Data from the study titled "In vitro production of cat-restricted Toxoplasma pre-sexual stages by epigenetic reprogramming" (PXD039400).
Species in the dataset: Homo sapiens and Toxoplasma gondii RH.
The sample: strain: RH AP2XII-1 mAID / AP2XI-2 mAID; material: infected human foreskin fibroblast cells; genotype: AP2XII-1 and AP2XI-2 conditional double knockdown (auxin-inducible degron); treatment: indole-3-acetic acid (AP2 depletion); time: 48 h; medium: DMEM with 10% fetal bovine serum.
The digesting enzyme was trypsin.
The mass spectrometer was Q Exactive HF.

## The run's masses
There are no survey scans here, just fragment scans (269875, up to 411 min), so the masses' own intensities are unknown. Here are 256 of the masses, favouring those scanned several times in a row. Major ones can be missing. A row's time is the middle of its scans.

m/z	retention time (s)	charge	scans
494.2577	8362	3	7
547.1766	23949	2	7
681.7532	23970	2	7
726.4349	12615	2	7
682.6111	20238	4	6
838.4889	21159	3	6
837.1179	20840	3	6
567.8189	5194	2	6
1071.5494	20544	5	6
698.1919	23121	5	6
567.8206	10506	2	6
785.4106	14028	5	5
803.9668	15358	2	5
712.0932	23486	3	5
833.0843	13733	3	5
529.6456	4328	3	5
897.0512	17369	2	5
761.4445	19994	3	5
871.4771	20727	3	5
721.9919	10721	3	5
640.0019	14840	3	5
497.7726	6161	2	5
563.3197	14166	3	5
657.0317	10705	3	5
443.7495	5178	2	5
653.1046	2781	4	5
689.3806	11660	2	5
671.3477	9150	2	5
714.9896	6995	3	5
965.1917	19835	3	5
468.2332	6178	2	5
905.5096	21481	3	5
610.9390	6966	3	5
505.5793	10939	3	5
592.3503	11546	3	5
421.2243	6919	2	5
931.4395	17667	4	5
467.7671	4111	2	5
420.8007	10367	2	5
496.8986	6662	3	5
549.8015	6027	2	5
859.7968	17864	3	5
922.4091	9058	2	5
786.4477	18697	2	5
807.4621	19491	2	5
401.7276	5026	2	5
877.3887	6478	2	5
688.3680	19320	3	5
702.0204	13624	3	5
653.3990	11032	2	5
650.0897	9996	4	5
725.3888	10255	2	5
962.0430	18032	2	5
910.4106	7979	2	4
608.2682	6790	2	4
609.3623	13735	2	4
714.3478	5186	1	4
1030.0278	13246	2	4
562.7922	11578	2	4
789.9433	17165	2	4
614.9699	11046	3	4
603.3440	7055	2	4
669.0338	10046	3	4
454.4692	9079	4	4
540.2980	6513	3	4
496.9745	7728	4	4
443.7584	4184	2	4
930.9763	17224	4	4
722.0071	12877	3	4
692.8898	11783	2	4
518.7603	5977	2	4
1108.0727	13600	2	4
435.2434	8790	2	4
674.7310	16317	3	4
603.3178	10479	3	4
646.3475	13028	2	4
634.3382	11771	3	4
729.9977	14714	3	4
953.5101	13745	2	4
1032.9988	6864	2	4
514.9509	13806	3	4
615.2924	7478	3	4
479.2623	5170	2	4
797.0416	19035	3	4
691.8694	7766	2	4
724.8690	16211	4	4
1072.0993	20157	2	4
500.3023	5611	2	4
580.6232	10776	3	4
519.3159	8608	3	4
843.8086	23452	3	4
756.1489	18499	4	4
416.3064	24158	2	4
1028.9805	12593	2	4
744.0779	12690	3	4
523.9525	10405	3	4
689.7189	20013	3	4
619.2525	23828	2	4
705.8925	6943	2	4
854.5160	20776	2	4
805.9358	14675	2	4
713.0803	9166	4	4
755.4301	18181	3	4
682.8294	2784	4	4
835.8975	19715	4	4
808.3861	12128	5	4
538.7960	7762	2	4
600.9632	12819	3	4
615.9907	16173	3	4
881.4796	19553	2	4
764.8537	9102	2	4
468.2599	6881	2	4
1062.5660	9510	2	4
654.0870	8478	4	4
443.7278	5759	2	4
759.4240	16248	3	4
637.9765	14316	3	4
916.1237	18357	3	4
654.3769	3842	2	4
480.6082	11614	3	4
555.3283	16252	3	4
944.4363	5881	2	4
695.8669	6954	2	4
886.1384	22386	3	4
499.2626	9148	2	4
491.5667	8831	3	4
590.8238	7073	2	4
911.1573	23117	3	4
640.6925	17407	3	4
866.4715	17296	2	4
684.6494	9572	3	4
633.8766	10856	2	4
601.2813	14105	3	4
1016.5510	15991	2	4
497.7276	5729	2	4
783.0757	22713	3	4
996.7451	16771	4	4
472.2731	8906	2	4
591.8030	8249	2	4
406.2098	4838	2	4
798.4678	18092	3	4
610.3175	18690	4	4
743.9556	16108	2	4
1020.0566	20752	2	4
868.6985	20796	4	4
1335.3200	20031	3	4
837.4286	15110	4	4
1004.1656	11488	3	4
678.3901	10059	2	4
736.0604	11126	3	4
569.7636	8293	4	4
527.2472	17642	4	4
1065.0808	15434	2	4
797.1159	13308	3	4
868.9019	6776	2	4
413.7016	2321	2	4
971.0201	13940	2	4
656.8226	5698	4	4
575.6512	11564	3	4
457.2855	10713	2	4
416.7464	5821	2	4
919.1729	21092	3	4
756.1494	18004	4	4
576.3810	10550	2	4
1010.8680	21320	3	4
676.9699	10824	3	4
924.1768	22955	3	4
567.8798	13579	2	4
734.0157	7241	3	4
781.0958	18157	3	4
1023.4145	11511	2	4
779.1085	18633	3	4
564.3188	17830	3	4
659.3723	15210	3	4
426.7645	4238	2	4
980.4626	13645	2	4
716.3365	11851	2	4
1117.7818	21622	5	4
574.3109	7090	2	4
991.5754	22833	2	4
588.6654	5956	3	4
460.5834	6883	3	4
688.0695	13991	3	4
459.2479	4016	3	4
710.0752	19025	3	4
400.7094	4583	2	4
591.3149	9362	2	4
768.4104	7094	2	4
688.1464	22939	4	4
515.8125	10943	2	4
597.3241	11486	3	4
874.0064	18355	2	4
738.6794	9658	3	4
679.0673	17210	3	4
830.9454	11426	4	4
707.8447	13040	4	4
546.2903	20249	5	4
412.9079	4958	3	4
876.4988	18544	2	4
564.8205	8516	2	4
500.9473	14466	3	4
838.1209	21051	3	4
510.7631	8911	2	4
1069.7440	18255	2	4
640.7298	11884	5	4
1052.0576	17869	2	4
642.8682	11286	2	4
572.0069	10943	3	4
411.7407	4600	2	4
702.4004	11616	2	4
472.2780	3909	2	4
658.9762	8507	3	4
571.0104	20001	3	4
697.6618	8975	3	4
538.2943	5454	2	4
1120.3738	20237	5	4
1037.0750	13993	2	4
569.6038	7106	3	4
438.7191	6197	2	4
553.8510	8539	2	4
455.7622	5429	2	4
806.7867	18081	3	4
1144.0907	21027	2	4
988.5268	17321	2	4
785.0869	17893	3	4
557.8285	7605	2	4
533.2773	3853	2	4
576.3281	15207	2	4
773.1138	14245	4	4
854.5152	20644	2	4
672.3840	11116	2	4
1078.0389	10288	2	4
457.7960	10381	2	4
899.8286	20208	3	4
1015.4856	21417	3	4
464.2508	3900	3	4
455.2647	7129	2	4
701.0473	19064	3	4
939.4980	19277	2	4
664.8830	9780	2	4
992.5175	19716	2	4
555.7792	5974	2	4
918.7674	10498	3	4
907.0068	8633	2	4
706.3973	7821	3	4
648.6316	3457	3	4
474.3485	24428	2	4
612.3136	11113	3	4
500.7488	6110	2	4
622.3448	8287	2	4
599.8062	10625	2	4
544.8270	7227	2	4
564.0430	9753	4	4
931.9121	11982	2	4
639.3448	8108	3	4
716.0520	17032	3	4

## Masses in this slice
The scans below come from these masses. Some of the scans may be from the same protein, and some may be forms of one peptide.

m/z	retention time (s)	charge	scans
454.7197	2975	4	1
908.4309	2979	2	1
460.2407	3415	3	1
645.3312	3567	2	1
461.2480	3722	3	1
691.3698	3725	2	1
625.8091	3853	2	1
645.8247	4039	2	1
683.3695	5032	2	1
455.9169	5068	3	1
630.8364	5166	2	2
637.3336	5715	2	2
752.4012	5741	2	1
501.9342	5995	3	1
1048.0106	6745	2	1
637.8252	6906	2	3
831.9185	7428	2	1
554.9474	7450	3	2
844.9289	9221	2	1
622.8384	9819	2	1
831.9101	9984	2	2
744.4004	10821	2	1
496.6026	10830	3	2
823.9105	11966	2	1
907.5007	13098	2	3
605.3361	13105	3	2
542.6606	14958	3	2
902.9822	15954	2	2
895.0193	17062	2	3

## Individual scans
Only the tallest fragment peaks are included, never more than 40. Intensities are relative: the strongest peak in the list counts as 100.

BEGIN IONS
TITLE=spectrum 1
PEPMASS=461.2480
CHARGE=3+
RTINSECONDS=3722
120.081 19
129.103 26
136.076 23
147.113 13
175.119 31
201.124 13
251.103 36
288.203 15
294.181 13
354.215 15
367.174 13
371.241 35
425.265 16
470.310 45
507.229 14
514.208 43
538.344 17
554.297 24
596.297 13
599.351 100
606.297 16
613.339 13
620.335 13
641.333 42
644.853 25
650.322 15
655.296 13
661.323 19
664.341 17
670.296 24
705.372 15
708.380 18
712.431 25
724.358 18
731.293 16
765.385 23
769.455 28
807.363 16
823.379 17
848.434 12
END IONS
Fragment matches:
175.119  y1
371.241  y3
470.310  y4
599.351  y5
712.431  y6
769.455  y7
367.174  b4
514.208  b5
670.296  b7
354.215  y3-NH3
606.297  b7-CH4SO
Top candidate: AHASM(+15.99)VGIEVPVR
Match probability: 0.98

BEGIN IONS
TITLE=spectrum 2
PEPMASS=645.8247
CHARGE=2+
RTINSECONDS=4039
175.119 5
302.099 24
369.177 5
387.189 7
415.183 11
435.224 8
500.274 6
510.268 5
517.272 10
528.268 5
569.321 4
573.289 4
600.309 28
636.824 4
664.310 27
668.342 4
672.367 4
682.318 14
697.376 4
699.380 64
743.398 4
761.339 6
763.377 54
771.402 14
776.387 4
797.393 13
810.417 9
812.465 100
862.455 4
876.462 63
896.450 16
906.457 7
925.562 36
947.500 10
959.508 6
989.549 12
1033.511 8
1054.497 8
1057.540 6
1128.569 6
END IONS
Fragment matches:
175.119  y1
517.272  y4
664.310  y5
763.377  y6
876.462  y7
989.549  y8
302.099  b3
415.183  b4
528.268  b5
600.309  y5-CH4SO
699.380  y6-CH4SO
812.465  y7-CH4SO
387.189  a4
500.274  a5
636.824  p-H2O^2+
Top candidate: N(+0.98)GEILVM(+15.99)ENVR
Match probability: 0.95

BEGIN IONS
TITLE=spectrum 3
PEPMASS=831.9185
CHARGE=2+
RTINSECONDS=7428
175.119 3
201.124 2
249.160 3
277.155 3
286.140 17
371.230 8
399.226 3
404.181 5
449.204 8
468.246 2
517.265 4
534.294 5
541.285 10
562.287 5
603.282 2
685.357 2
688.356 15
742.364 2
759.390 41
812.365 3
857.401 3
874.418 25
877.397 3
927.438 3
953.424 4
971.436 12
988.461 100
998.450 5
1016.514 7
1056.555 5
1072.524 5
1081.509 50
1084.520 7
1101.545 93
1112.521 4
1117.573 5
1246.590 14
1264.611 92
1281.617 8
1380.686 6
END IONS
Fragment matches:
175.119  y1
541.285  y5
688.356  y6
759.390  y7
874.418  y8
988.461  y9
1101.545  y10
1264.611  y11
286.140  b3
399.226  b4
562.287  b5
742.364  y7-NH3
971.436  y9-NH3
1084.520  y10-NH3
1246.590  y11-H2O
371.230  a4
534.294  a5
249.160  internal IY-CO
277.155  internal IY
449.204  internal GDIY
Top candidate: LGDIYINDAFGTAHR
Match probability: 0.99

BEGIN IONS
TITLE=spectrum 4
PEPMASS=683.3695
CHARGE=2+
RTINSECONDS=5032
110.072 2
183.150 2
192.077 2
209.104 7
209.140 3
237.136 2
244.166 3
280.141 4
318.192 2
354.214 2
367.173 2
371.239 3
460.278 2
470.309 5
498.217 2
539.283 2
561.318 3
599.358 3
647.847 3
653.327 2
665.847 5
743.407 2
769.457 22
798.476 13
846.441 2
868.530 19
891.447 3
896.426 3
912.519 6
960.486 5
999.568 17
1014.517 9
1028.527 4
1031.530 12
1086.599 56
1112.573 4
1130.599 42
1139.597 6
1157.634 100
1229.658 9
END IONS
Against scan 1, this peptide measures about 16.00 Da lighter. Shared peaks include scan 1's b4, y3, y4, y5 and y7. Shifted by that mass: that scan's b5 to 498.217.
Fragment matches:
371.239  y3
470.309  y4
599.358  y5
769.457  y7
868.530  y8
999.568  y9
1086.599  y10
1157.634  y11
647.847  y12^2+
209.104  b2
280.141  b3
367.173  b4
498.217  b5
896.426  b9
354.214  y3-NH3
110.072  imm. H
Top candidate: AHASMVGIEVPVR
Match probability: 0.99

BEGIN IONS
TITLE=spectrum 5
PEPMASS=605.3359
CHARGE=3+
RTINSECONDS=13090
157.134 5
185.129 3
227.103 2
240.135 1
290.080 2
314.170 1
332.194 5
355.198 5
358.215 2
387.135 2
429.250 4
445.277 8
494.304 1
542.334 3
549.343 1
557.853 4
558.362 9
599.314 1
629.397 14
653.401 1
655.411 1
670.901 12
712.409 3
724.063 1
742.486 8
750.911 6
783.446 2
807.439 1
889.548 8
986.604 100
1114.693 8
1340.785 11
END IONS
Fragment matches:
332.194  y4
445.277  y5
558.362  y6
629.397  y7
742.486  y8
889.548  y9
986.604  y10
1114.693  y11
557.853  y11^2+
1340.785  y13
670.901  y13^2+
750.911  y14^2+
185.129  b2
314.170  b3
549.343  y11-NH3^2+
157.134  a2
227.103  internal PE
290.080  internal EC(+57.02)
355.198  internal PEK
358.215  internal PFL
387.135  internal EC(+57.02)P
429.250  internal PFLA
542.334  internal PFLAI
Top candidate: ALEC(+57.02)PEKPFLAILGGAK
Match probability: 0.99

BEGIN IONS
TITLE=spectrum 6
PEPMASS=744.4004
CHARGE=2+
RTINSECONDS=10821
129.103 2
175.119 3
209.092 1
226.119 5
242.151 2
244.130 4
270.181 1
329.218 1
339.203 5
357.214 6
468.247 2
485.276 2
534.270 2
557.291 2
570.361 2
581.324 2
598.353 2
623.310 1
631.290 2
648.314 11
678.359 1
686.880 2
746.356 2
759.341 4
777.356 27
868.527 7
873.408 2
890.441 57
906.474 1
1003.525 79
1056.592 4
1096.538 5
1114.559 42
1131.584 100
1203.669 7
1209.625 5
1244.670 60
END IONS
Fragment matches:
175.119  y1
534.270  y4
648.314  y5
777.356  y6
890.441  y7
1003.525  y8
1131.584  y9
1244.670  y10
686.880  y11^2+
244.130  b2
357.214  b3
485.276  b4
598.353  b5
631.290  y5-NH3
759.341  y6-H2O
873.408  y7-NH3
1114.559  y9-NH3
557.291  y9-H2O^2+
226.119  b2-H2O
339.203  b3-H2O
468.247  b4-NH3
581.324  b5-NH3
329.218  a3
570.361  a5
242.151  internal IQ
Top candidate: DKIQLIENMLDR
Match probability: 0.99

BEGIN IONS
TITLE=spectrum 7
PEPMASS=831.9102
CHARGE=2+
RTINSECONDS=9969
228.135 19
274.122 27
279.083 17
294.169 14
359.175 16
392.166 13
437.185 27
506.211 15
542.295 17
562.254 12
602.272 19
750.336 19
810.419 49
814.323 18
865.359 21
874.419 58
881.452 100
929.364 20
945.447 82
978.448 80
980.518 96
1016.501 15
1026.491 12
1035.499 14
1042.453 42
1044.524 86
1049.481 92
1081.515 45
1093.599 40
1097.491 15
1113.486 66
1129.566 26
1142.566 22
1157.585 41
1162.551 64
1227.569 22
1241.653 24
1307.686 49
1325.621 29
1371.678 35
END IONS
Fragment matches:
542.295  y4
874.419  y8
945.447  y9
1044.524  y10
1157.585  y11
228.135  b2
359.175  b3
506.211  b4
810.419  y8-CH4SO
881.452  y9-CH4SO
980.518  y10-CH4SO
1026.491  y10-H2O
1093.599  y11-CH4SO
1371.678  y13-CH4SO
602.272  b5-NH3
392.166  internal MM(+15.99)I
Top candidate: VQMM(+15.99)IVAGGM(+15.99)AFTFK
Match probability: 0.90
Other candidates: VQM(+15.99)MIVAGGM(+15.99)AFTFK, 0.05
Same sequence; the site is what is uncertain.

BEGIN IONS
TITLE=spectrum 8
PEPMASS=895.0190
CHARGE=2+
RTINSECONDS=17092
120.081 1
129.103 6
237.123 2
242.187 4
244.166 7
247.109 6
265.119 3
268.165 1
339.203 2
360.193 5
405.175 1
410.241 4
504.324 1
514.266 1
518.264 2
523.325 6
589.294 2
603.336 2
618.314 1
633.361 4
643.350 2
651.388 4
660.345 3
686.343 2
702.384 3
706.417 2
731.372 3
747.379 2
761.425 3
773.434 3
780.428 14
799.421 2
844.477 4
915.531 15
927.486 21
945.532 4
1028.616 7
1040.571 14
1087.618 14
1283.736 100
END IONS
Fragment matches:
244.166  y2
504.324  y4
633.361  y5
761.425  y6
945.532  y8
1087.618  y10
1283.736  y12
706.417  y13^2+
265.119  b2
915.531  b9
1028.616  b10
643.350  b12^2+
773.434  b14^2+
129.103  y1-H2O
247.109  b2-H2O
360.193  b3-H2O
237.123  a2
242.187  internal LK
268.165  internal PVA
339.203  internal PVAA
405.175  internal QEF
410.241  internal PVAAA
518.264  internal LQEF
523.325  internal PVAAAL
120.081  imm. F
Top candidate: YTLKPVAAALQEFLPK
Match probability: 0.99

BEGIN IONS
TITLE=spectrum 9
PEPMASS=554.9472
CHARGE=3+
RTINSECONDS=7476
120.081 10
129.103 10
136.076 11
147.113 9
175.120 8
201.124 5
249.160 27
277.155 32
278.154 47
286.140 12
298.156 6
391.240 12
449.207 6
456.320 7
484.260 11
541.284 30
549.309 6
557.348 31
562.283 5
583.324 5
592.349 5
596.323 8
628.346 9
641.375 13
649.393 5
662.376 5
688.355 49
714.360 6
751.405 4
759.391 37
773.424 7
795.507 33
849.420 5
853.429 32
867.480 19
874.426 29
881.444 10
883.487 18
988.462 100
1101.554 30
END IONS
Same neutral mass as scan 3, at another charge. Recurring here: that scan's b5, y1, y5, y6, y7, y8, y9 and y10.
Fragment matches:
175.120  y1
484.260  y4
541.284  y5
688.355  y6
759.391  y7
874.426  y8
988.462  y9
1101.554  y10
286.140  b3
562.283  b5
249.160  internal IY-CO
277.155  internal IY
449.207  internal GDIY
120.081  imm. F
136.076  imm. Y
Top candidate: LGDIYINDAFGTAHR
Match probability: 0.99

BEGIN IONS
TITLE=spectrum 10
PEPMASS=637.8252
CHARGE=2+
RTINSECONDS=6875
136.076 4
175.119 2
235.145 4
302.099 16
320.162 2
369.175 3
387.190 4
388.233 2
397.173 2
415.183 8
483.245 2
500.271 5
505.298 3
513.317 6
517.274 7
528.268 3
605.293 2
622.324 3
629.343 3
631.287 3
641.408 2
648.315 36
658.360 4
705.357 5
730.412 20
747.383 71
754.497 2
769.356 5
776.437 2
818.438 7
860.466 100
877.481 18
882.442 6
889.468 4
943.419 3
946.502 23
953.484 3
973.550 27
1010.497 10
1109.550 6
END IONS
Against scan 2, this peptide measures about 16.00 Da lighter. Recurring here: that scan's b3, b4, b5, y1 and y4. Shifted by that mass: that scan's y5 to 648.315, y6 to 747.383, y7 to 860.466, y8 to 973.550.
Fragment matches:
175.119  y1
388.233  y3
517.274  y4
648.315  y5
747.383  y6
860.466  y7
973.550  y8
302.099  b3
415.183  b4
528.268  b5
631.287  y5-NH3
397.173  b4-H2O
387.190  a4
500.271  a5
Top candidate: N(+0.98)GEILVMENVR
Match probability: 0.98

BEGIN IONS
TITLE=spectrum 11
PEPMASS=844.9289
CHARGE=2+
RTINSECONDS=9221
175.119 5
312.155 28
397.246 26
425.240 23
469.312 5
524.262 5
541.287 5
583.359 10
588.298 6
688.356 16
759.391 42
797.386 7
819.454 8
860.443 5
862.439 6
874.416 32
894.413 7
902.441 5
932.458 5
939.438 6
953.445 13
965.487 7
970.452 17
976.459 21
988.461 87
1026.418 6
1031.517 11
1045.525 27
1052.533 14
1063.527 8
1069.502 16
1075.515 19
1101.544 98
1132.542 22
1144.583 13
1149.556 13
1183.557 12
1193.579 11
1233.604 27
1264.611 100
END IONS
Relative to scan 3, the neutral mass is about 26.02 Da heavier. Shared peaks include that scan's y1, y5, y6, y7, y8, y9, y10 and y11. Moved by the same mass: scan 3's b3 to 312.155, b4 to 425.240, b5 to 588.298.
Fragment matches:
175.119  y1
541.287  y5
688.356  y6
759.391  y7
874.416  y8
988.461  y9
1101.544  y10
1264.611  y11
312.155  b3
425.240  b4
588.298  b5
524.262  y5-NH3
970.452  y9-H2O
397.246  a4
Top candidate: (+26.02)-LGDIYINDAFGTAHR
Match probability: 0.85

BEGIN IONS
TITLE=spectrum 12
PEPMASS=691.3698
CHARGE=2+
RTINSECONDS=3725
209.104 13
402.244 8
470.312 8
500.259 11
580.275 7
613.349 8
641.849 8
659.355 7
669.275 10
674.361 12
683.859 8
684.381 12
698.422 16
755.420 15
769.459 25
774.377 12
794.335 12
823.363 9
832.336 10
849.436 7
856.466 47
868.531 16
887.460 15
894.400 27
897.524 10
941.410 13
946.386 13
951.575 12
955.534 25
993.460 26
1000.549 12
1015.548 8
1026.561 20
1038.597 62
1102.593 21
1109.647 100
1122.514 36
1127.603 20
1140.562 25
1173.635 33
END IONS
Against scan 4, this peptide measures about 16.00 Da heavier. Recurring here: that scan's b2, y4, y7 and y8. Shifted by that mass: that scan's y9 to 1015.548, y10 to 1102.593, y11 to 1173.635.
Fragment matches:
470.312  y4
769.459  y7
868.531  y8
1015.548  y9
1102.593  y10
1173.635  y11
209.104  b2
1038.597  y10-CH4SO
894.400  b9-H2O
Top candidate: AHASM(+15.99)VGIEVPVR
Match probability: 0.99
Further peaks fit a co-eluting peptide: LDQAVTAALGPNGR (2+), giving y5 500.259, y6 613.349, y7 684.381, y8 755.420, y9 856.466, y10 955.534

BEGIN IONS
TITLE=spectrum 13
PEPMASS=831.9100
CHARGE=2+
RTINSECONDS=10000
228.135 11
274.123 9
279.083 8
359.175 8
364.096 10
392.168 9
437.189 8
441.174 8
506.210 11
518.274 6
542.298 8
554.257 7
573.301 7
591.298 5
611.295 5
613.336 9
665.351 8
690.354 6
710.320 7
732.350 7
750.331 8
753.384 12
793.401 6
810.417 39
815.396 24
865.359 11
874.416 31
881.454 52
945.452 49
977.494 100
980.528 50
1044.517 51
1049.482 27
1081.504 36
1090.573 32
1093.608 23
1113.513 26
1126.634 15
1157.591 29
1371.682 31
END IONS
Same precursor as scan 7. The peaks in common include scan 7's b2, b3, b4, y4, y8, y9, y10 and y11.
Fragment matches:
542.298  y4
613.336  y5
874.416  y8
945.452  y9
1044.517  y10
1157.591  y11
228.135  b2
359.175  b3
506.210  b4
810.417  y8-CH4SO
881.454  y9-CH4SO
980.528  y10-CH4SO
1093.608  y11-CH4SO
1371.682  y13-CH4SO
392.168  internal MM(+15.99)I
Top candidate: VQMM(+15.99)IVAGGM(+15.99)AFTFK
Match probability: 0.90
Other candidates: VQM(+15.99)MIVAGGM(+15.99)AFTFK, 0.05
Same sequence; the site is what is uncertain.

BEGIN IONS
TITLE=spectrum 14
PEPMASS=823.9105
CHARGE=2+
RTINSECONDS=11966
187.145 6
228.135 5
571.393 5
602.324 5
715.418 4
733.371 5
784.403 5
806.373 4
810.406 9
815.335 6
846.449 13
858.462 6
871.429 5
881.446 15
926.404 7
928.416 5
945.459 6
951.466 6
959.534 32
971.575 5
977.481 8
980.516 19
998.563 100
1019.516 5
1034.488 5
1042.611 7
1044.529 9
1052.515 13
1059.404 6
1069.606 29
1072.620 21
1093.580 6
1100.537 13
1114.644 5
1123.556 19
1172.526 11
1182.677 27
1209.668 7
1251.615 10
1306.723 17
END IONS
Compared with scan 13, the neutral mass is about 16.00 Da lighter. Recurring here: that scan's b2, y9 and y10.
Fragment matches:
945.459  y9
1044.529  y10
228.135  b2
1034.488  b10
881.446  y9-CH4SO
928.416  y9-NH3
980.516  y10-CH4SO
Top candidate: VQMMIVAGGM(+15.99)AFTFK
Match probability: 0.90
Further peaks fit a co-eluting peptide: LYSVLAPGASDVALLR (2+), giving y5 571.393, y10 998.563, y11 1069.606, y12 1182.677

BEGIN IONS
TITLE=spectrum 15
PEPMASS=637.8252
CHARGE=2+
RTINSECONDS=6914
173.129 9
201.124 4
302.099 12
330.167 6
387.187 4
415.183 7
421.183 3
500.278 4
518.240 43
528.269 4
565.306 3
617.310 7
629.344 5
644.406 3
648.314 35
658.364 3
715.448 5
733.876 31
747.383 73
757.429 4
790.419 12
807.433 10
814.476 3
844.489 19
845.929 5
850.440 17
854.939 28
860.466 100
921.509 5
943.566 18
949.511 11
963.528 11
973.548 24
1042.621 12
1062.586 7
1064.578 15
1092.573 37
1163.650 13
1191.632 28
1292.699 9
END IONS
The same precursor as scan 10. The peaks in common include that scan's b3, b4, b5, y5, y6, y7 and y8.
Fragment matches:
648.314  y5
747.383  y6
860.466  y7
973.548  y8
302.099  b3
415.183  b4
528.269  b5
387.187  a4
Top candidate: N(+0.98)GEILVMENVR
Match probability: 0.75

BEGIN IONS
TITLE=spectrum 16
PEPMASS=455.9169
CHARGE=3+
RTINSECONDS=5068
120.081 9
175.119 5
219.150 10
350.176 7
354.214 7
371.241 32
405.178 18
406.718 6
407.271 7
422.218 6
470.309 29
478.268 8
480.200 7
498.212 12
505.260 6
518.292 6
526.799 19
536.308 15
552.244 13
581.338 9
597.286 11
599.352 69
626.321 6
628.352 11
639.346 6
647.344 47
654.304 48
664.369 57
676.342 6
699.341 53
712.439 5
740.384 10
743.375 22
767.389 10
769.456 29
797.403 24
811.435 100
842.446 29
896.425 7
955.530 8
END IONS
The same neutral mass as scan 4, in a different charge state. Shared peaks include scan 4's b5, b9, y3, y4, y5 and y7.
Fragment matches:
175.119  y1
371.241  y3
470.309  y4
599.352  y5
712.439  y6
769.456  y7
498.212  b5
597.286  b6
654.304  b7
767.389  b8
896.425  b9
354.214  y3-NH3
581.338  y5-H2O
480.200  b5-H2O
Top candidate: AHASMVGIEVPVR
Match probability: 0.99

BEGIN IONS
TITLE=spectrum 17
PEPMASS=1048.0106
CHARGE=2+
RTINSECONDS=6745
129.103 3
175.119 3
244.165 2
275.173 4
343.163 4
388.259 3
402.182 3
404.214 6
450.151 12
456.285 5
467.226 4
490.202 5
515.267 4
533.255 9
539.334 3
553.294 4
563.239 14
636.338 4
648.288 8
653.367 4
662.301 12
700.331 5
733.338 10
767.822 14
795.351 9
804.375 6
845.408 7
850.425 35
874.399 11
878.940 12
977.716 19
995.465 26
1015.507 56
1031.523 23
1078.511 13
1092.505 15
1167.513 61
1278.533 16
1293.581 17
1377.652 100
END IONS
Fragment matches:
275.173  y3
404.214  y4
533.255  y5
648.288  y6
795.351  y7
995.465  y9
1167.513  y11
1377.652  y13
456.285  b4
129.103  y1-H2O
553.294  b5-NH3
700.331  b6-NH3
1015.507  p-CH4SO^2+
343.163  internal LDN
Top candidate: KVLDNM(+15.99)PIGDSLFDEEGAK isolated at M+1
Match probability: 0.98

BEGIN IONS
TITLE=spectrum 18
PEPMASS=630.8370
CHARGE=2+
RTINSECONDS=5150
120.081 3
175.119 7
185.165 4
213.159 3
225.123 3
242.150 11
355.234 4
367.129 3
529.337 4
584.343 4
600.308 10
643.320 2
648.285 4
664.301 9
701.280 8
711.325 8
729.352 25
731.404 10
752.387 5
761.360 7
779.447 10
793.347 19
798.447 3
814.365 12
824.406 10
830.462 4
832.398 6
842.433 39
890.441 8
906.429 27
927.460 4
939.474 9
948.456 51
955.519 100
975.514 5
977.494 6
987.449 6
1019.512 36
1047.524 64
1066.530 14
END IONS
Fragment matches:
175.119  y1
664.301  y5
793.347  y6
906.429  y7
1019.512  y8
242.150  b2
355.234  b3
600.308  y5-CH4SO
729.352  y6-CH4SO
842.433  y7-CH4SO
955.519  y8-CH4SO
225.123  b2-NH3
Top candidate: IQLIENM(+15.99)LDR
Match probability: 0.99

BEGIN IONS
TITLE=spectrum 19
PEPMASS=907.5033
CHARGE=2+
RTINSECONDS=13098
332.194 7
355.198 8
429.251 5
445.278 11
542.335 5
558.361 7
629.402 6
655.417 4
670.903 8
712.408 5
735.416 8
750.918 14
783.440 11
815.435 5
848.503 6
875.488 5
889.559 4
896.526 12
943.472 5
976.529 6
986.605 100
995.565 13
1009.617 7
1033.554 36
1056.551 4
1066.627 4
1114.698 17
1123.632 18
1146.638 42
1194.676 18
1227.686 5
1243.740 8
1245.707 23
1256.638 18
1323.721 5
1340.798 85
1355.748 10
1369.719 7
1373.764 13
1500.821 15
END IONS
The same neutral mass as scan 5, in a different charge state and at about the same time. The peaks in common include that scan's y6, y7, y9, y10, y11, y13, y13^2+ and y14^2+.
Fragment matches:
332.194  y4
445.278  y5
558.361  y6
629.402  y7
889.559  y9
986.605  y10
1114.698  y11
1243.740  y12
1340.798  y13
670.903  y13^2+
1500.821  y14
750.918  y14^2+
815.435  y15^2+
1256.638  b11
1369.719  b12
355.198  internal PEK
429.251  internal PFLA
542.335  internal PFLAI
655.417  internal PFLAIL
712.408  internal PEKPFL
Top candidate: ALEC(+57.02)PEKPFLAILGGAK
Match probability: 0.99

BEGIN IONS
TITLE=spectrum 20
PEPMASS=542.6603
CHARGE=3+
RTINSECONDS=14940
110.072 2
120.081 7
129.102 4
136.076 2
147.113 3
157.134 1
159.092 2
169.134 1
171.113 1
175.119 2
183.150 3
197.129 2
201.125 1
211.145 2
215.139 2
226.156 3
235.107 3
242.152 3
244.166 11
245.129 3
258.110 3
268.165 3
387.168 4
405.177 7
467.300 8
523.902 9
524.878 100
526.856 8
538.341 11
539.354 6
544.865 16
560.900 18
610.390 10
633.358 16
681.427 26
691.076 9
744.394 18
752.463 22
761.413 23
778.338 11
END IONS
Against scan 8, this peptide measures about 163.06 Da lighter. Shared peaks include scan 8's y2, y5 and y6. Moved by the same mass: that scan's b9 to 752.463 (b8 here).
Fragment matches:
147.113  y1
244.166  y2
633.358  y5
761.413  y6
215.139  b2
539.354  b5
610.390  b6
681.427  b7
752.463  b8
129.102  y1-H2O
226.156  y2-H2O
744.394  y6-NH3
197.129  b2-H2O
242.152  internal VAA
268.165  internal PVA
387.168  internal QEF-H2O
405.177  internal QEF
120.081  imm. F
Top candidate: TLKPVAAALQEFLPK
Match probability: 0.99

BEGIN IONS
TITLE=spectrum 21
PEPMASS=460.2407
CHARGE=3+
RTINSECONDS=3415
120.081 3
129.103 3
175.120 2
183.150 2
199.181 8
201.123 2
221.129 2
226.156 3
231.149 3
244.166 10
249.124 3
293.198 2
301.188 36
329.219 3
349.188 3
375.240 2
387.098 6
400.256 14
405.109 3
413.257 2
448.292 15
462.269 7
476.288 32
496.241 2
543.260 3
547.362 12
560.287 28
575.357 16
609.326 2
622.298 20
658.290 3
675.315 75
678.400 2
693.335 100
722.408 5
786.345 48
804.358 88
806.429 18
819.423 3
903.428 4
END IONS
Fragment matches:
244.166  y2
301.188  y3
400.256  y4
560.287  y5
675.315  y6
804.358  y7
903.428  y8
329.219  b3
476.288  b4
575.357  b5
819.423  b7
129.103  y1-H2O
226.156  y2-H2O
543.260  y5-NH3
658.290  y6-NH3
786.345  y7-H2O
448.292  a4
547.362  a5
201.123  internal VT
221.129  internal TF-CO
249.124  internal TF
387.098  internal EDC(+57.02)-H2O
405.109  internal EDC(+57.02)
120.081  imm. F
Top candidate: KVTFVEDC(+57.02)VGPK
Match probability: 0.99

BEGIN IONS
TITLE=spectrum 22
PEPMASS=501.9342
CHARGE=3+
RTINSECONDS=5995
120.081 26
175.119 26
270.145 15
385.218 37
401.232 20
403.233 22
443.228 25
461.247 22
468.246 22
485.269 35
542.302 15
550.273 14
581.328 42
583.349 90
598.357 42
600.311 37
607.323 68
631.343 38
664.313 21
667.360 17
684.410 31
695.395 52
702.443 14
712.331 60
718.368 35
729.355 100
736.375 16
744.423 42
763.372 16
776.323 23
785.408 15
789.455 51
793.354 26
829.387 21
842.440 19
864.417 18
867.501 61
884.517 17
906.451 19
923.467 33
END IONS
Compared with scan 6, the neutral mass is about 15.99 Da heavier. The peaks in common include scan 6's b4, b5 and y1. Shifted by that mass: that scan's y4 to 550.273, y5 to 664.313, y6 to 793.354, y7 to 906.451.
Fragment matches:
175.119  y1
403.233  y3
550.273  y4
664.313  y5
793.354  y6
906.451  y7
485.269  b4
598.357  b5
385.218  y3-H2O
600.311  y5-CH4SO
729.355  y6-CH4SO
776.323  y6-NH3
842.440  y7-CH4SO
468.246  b4-NH3
581.328  b5-NH3
Top candidate: DKIQLIENM(+15.99)LDR
Match probability: 0.99

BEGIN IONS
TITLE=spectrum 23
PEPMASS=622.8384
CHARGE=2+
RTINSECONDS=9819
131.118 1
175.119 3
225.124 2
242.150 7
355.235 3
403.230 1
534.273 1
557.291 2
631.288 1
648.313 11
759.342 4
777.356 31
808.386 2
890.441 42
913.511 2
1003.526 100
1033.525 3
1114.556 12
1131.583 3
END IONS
Relative to scan 18, this peptide measures about 16.00 Da lighter. Recurring here: that scan's b2, b3 and y1. Moved by the same mass: scan 18's y5 to 648.313, y6 to 777.356, y7 to 890.441, y8 to 1003.526.
Fragment matches:
175.119  y1
403.230  y3
534.273  y4
648.313  y5
777.356  y6
890.441  y7
1003.526  y8
1131.583  y9
242.150  b2
355.235  b3
631.288  y5-NH3
759.342  y6-H2O
1114.556  y9-NH3
557.291  y9-H2O^2+
225.124  b2-NH3
Top candidate: IQLIENMLDR
Match probability: 0.99

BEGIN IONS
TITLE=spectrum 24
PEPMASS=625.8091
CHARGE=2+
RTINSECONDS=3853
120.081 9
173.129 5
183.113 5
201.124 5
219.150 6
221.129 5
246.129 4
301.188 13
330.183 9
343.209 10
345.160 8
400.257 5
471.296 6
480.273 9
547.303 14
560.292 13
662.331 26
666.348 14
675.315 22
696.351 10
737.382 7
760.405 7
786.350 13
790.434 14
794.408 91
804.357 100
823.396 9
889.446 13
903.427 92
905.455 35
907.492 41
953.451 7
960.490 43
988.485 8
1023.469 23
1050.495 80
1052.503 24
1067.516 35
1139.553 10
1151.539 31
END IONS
Against scan 21, this peptide measures about 128.10 Da lighter. Recurring here: that scan's y3, y4, y5, y6, y7 and y8. Moved by the same mass: scan 21's b3 to 201.124 (b2 here).
Fragment matches:
301.188  y3
400.257  y4
560.292  y5
675.315  y6
804.357  y7
903.427  y8
1050.495  y9
1151.539  y10
201.124  b2
786.350  y7-H2O
183.113  b2-H2O
330.183  b3-H2O
173.129  a2
120.081  imm. F
Top candidate: VTFVEDC(+57.02)VGPK
Match probability: 0.99
Further peaks fit a co-eluting peptide: IAC(+57.02)IGAWHPAR (2+), giving y3 343.209, b3 345.160, y5 666.348, y6 737.382, y7 794.408, y8 907.492, y9 1067.516

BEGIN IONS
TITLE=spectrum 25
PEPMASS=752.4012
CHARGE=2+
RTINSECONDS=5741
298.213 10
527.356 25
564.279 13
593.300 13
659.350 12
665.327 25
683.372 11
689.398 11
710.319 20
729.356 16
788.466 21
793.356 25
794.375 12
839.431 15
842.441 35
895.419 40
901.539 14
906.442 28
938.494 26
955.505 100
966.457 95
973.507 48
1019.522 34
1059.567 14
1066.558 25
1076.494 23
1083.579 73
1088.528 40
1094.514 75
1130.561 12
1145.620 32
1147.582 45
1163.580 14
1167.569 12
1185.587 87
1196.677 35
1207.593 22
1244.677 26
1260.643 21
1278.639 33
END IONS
Against scan 6, the neutral mass is about 16.00 Da heavier. Shifted by that mass: that scan's y6 to 793.356, y7 to 906.442, y8 to 1019.522, y9 to 1147.582.
Fragment matches:
793.356  y6
906.442  y7
1019.522  y8
1147.582  y9
1260.643  y10
729.356  y6-CH4SO
842.441  y7-CH4SO
1083.579  y9-CH4SO
1130.561  y9-NH3
Top candidate: DKIQLIENM(+15.99)LDR
Match probability: 0.99
Further peaks fit a co-eluting peptide: LLALQATETPEYR (2+), giving b3 298.213, y4 564.279, y5 665.327, y6 794.375, y7 895.419, y8 966.457, y9 1094.514, y10 1207.593, y11 1278.639

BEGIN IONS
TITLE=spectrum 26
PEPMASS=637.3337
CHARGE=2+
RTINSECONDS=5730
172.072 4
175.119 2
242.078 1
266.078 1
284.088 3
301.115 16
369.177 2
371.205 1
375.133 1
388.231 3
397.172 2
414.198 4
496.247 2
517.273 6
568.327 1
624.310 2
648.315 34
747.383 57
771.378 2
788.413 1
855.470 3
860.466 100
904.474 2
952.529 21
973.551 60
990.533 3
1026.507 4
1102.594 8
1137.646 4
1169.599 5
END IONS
Relative to scan 10, the neutral mass is about 0.98 Da lighter. Recurring here: scan 10's y1, y3, y4, y5, y6, y7 and y8. Shifted by that mass: that scan's b3 to 301.115, b4 to 414.198.
Fragment matches:
175.119  y1
388.231  y3
517.273  y4
648.315  y5
747.383  y6
860.466  y7
973.551  y8
1102.594  y9
172.072  b2
301.115  b3
414.198  b4
371.205  y3-NH3
284.088  b3-NH3
397.172  b4-NH3
375.133  internal MEN
Top candidate: NGEILVMENVR
Match probability: 0.99

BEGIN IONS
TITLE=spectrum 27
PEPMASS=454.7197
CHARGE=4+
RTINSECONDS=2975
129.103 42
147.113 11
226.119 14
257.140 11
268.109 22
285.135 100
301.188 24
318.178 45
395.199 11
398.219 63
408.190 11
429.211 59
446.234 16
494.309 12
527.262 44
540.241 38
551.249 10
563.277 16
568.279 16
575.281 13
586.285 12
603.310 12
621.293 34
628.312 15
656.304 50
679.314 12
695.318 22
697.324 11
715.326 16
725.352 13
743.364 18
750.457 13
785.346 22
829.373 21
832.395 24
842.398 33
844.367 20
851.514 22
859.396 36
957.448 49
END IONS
Fragment matches:
147.113  y1
318.178  y3
446.234  y4
575.281  y5
285.135  b2
398.219  b3
527.262  b4
656.304  b5
785.346  b6
621.293  b11^2+
129.103  y1-H2O
429.211  y4-NH3
829.373  y8-NH3
257.140  a2
628.312  a5
Top candidate: FHIEEEGKGVDEQGNK
Match probability: 0.99

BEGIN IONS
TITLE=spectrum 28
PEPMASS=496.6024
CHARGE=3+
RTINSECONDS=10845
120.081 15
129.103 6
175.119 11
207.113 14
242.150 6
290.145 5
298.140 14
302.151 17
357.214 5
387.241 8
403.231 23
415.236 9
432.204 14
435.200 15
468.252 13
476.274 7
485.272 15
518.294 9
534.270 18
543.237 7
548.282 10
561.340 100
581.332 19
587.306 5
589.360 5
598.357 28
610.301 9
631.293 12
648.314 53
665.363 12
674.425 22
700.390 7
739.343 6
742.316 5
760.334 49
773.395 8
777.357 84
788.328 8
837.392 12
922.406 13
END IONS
The same neutral mass as scan 6, at another charge and at about the same time. Shared peaks include scan 6's b3, b4, b5, y1, y4, y5 and y6.
Fragment matches:
175.119  y1
290.145  y2
403.231  y3
534.270  y4
648.314  y5
777.357  y6
357.214  b3
485.272  b4
598.357  b5
631.293  y5-NH3
760.334  y6-NH3
581.332  b5-NH3
242.150  internal IQ
Top candidate: DKIQLIENMLDR
Match probability: 0.99

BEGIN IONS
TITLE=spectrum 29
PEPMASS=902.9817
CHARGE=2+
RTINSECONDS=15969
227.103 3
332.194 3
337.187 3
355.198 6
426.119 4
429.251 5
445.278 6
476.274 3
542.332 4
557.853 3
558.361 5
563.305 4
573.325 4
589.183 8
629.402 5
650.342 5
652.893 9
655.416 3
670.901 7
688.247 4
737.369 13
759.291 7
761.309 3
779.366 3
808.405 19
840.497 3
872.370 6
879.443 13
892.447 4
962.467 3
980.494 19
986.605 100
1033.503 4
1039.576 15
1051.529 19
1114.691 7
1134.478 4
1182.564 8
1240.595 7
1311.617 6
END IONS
Fragment matches:
332.194  y4
445.278  y5
558.361  y6
629.402  y7
986.605  y10
1114.691  y11
557.853  y11^2+
670.901  y13^2+
337.187  internal PEK-H2O
355.198  internal PEK
429.251  internal PFLA
542.332  internal PFLAI
655.416  internal PFLAIL
Top candidate: ALEC(+47.98)PEKPFLAILGGAK
Match probability: 0.35

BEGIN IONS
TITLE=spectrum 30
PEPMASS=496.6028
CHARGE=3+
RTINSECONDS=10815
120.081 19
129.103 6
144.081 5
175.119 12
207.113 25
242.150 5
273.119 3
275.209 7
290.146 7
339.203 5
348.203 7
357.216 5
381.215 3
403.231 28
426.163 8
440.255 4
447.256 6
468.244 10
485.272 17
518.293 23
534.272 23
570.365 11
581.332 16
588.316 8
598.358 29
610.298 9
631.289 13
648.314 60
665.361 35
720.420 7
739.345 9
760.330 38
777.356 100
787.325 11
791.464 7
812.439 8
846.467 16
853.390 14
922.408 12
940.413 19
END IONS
Same neutral mass as scan 6, in a different charge state and at about the same time. The peaks in common include scan 6's b3, b4, b5, y1, y4, y5 and y6.
Fragment matches:
175.119  y1
290.146  y2
403.231  y3
534.272  y4
648.314  y5
777.356  y6
357.216  b3
485.272  b4
598.358  b5
273.119  y2-NH3
631.289  y5-NH3
760.330  y6-NH3
339.203  b3-H2O
468.244  b4-NH3
581.332  b5-NH3
570.365  a5
242.150  internal IQ
Top candidate: DKIQLIENMLDR
Match probability: 0.99

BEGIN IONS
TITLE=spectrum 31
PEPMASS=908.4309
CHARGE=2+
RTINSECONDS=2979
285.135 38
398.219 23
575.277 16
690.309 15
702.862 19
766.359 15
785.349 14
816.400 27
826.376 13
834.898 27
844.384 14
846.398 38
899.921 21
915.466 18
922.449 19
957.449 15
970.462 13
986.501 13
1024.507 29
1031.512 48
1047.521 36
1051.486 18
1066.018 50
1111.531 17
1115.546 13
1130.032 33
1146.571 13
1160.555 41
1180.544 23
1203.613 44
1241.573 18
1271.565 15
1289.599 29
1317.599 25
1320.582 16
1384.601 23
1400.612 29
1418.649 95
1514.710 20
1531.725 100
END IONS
Same neutral mass as scan 27, at another charge and at about the same time. Recurring here: scan 27's b2, b3, b6 and y5.
Fragment matches:
575.277  y5
690.309  y6
846.398  y8
1031.512  y10
1160.555  y11
1289.599  y12
1418.649  y13
1531.725  y14
766.359  y14^2+
834.898  y15^2+
285.135  b2
398.219  b3
785.349  b6
970.462  b8
1241.573  b11
1514.710  y14-NH3
826.376  b15-H2O^2+
899.921  p-NH3^2+
Top candidate: FHIEEEGKGVDEQGNK
Match probability: 0.99

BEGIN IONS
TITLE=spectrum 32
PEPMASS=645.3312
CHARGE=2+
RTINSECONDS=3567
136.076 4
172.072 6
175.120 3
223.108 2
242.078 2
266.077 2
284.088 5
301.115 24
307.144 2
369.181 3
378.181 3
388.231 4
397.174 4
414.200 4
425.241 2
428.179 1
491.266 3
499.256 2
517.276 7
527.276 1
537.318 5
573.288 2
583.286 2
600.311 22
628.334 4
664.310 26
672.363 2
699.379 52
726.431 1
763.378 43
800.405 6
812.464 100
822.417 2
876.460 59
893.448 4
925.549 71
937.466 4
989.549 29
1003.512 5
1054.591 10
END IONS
Against scan 2, this peptide measures about 0.99 Da lighter. The peaks in common include scan 2's y1, y4, y5, y6, y7 and y8. Moved by the same mass: scan 2's b3 to 301.115, b4 to 414.200.
Fragment matches:
175.120  y1
388.231  y3
517.276  y4
664.310  y5
763.378  y6
876.460  y7
989.549  y8
172.072  b2
301.115  b3
414.200  b4
600.311  y5-CH4SO
699.379  y6-CH4SO
812.464  y7-CH4SO
925.549  y8-CH4SO
1054.591  y9-CH4SO
284.088  b3-NH3
397.174  b4-NH3
Top candidate: NGEILVM(+15.99)ENVR
Match probability: 0.99

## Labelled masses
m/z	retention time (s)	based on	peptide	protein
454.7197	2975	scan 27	FHIEEEGKGVDEQGNK	Phosphoglycerate kinase (B9QI15)
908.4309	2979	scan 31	FHIEEEGKGVDEQGNK	Phosphoglycerate kinase (B9QI15)
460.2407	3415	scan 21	KVTFVEDC(+57.02)VGPK	Phosphoglycerate kinase (B9QI15)
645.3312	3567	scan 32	NGEILVM(+15.99)ENVR	Phosphoglycerate kinase (B9QI15)
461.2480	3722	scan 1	AHASM(+15.99)VGIEVPVR	Phosphoglycerate kinase (B9QI15)
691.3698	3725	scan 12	AHASM(+15.99)VGIEVPVR	Phosphoglycerate kinase (B9QI15)
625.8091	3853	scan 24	VTFVEDC(+57.02)VGPK	Phosphoglycerate kinase (B9QI15)
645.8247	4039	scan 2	N(+0.98)GEILVM(+15.99)ENVR	Phosphoglycerate kinase (B9QI15)
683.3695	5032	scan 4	AHASMVGIEVPVR	Phosphoglycerate kinase (B9QI15)
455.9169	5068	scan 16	AHASMVGIEVPVR	Phosphoglycerate kinase (B9QI15)
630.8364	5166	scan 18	IQLIENM(+15.99)LDR	Phosphoglycerate kinase (B9QI15)
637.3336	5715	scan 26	NGEILVMENVR	Phosphoglycerate kinase (B9QI15)
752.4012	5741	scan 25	DKIQLIENM(+15.99)LDR	Phosphoglycerate kinase (B9QI15)
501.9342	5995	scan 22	DKIQLIENM(+15.99)LDR	Phosphoglycerate kinase (B9QI15)
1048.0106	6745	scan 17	KVLDNM(+15.99)PIGDSLFDEEGAK isolated at M+1	Phosphoglycerate kinase (B9QI15)
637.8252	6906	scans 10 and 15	N(+0.98)GEILVMENVR	Phosphoglycerate kinase (B9QI15)
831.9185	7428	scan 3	LGDIYINDAFGTAHR	Phosphoglycerate kinase (B9QI15)
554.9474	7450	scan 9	LGDIYINDAFGTAHR	Phosphoglycerate kinase (B9QI15)
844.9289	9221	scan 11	(+26.02)-LGDIYINDAFGTAHR	Phosphoglycerate kinase (B9QI15)
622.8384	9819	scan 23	IQLIENMLDR	Phosphoglycerate kinase (B9QI15)
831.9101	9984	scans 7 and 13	VQMM(+15.99)IVAGGM(+15.99)AFTFK (site uncertain)	Phosphoglycerate kinase (B9QI15)
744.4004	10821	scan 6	DKIQLIENMLDR	Phosphoglycerate kinase (B9QI15)
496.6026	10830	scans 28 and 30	DKIQLIENMLDR	Phosphoglycerate kinase (B9QI15)
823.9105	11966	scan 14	VQMMIVAGGM(+15.99)AFTFK	Phosphoglycerate kinase (B9QI15)
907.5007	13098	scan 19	ALEC(+57.02)PEKPFLAILGGAK	Phosphoglycerate kinase (B9QI15)
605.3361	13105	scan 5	ALEC(+57.02)PEKPFLAILGGAK	Phosphoglycerate kinase (B9QI15)
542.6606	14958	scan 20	TLKPVAAALQEFLPK	Phosphoglycerate kinase (B9QI15)
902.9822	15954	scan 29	ALEC(+47.98)PEKPFLAILGGAK (only a guess)	Phosphoglycerate kinase (B9QI15), if the peptide is right
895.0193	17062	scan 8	YTLKPVAAALQEFLPK	Phosphoglycerate kinase (B9QI15)

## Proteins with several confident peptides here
- Scans 1, 2, 3, 4, 5, 6, 7, 8, 9, 10, 11, 12, 13, 14, 16, 17, 18, 19, 20, 21, 22, 23, 24, 25, 26, 27, 28, 30, 31 and 32: 13 peptides of Phosphoglycerate kinase (BN1205_009660, B9QI15, Toxoplasma gondii). These scans cover residues 76-91, 93-104, 114-140, 158-185, 201-217 and 220-265 of its 418 residues. Scans 15 and 29 may belong here too.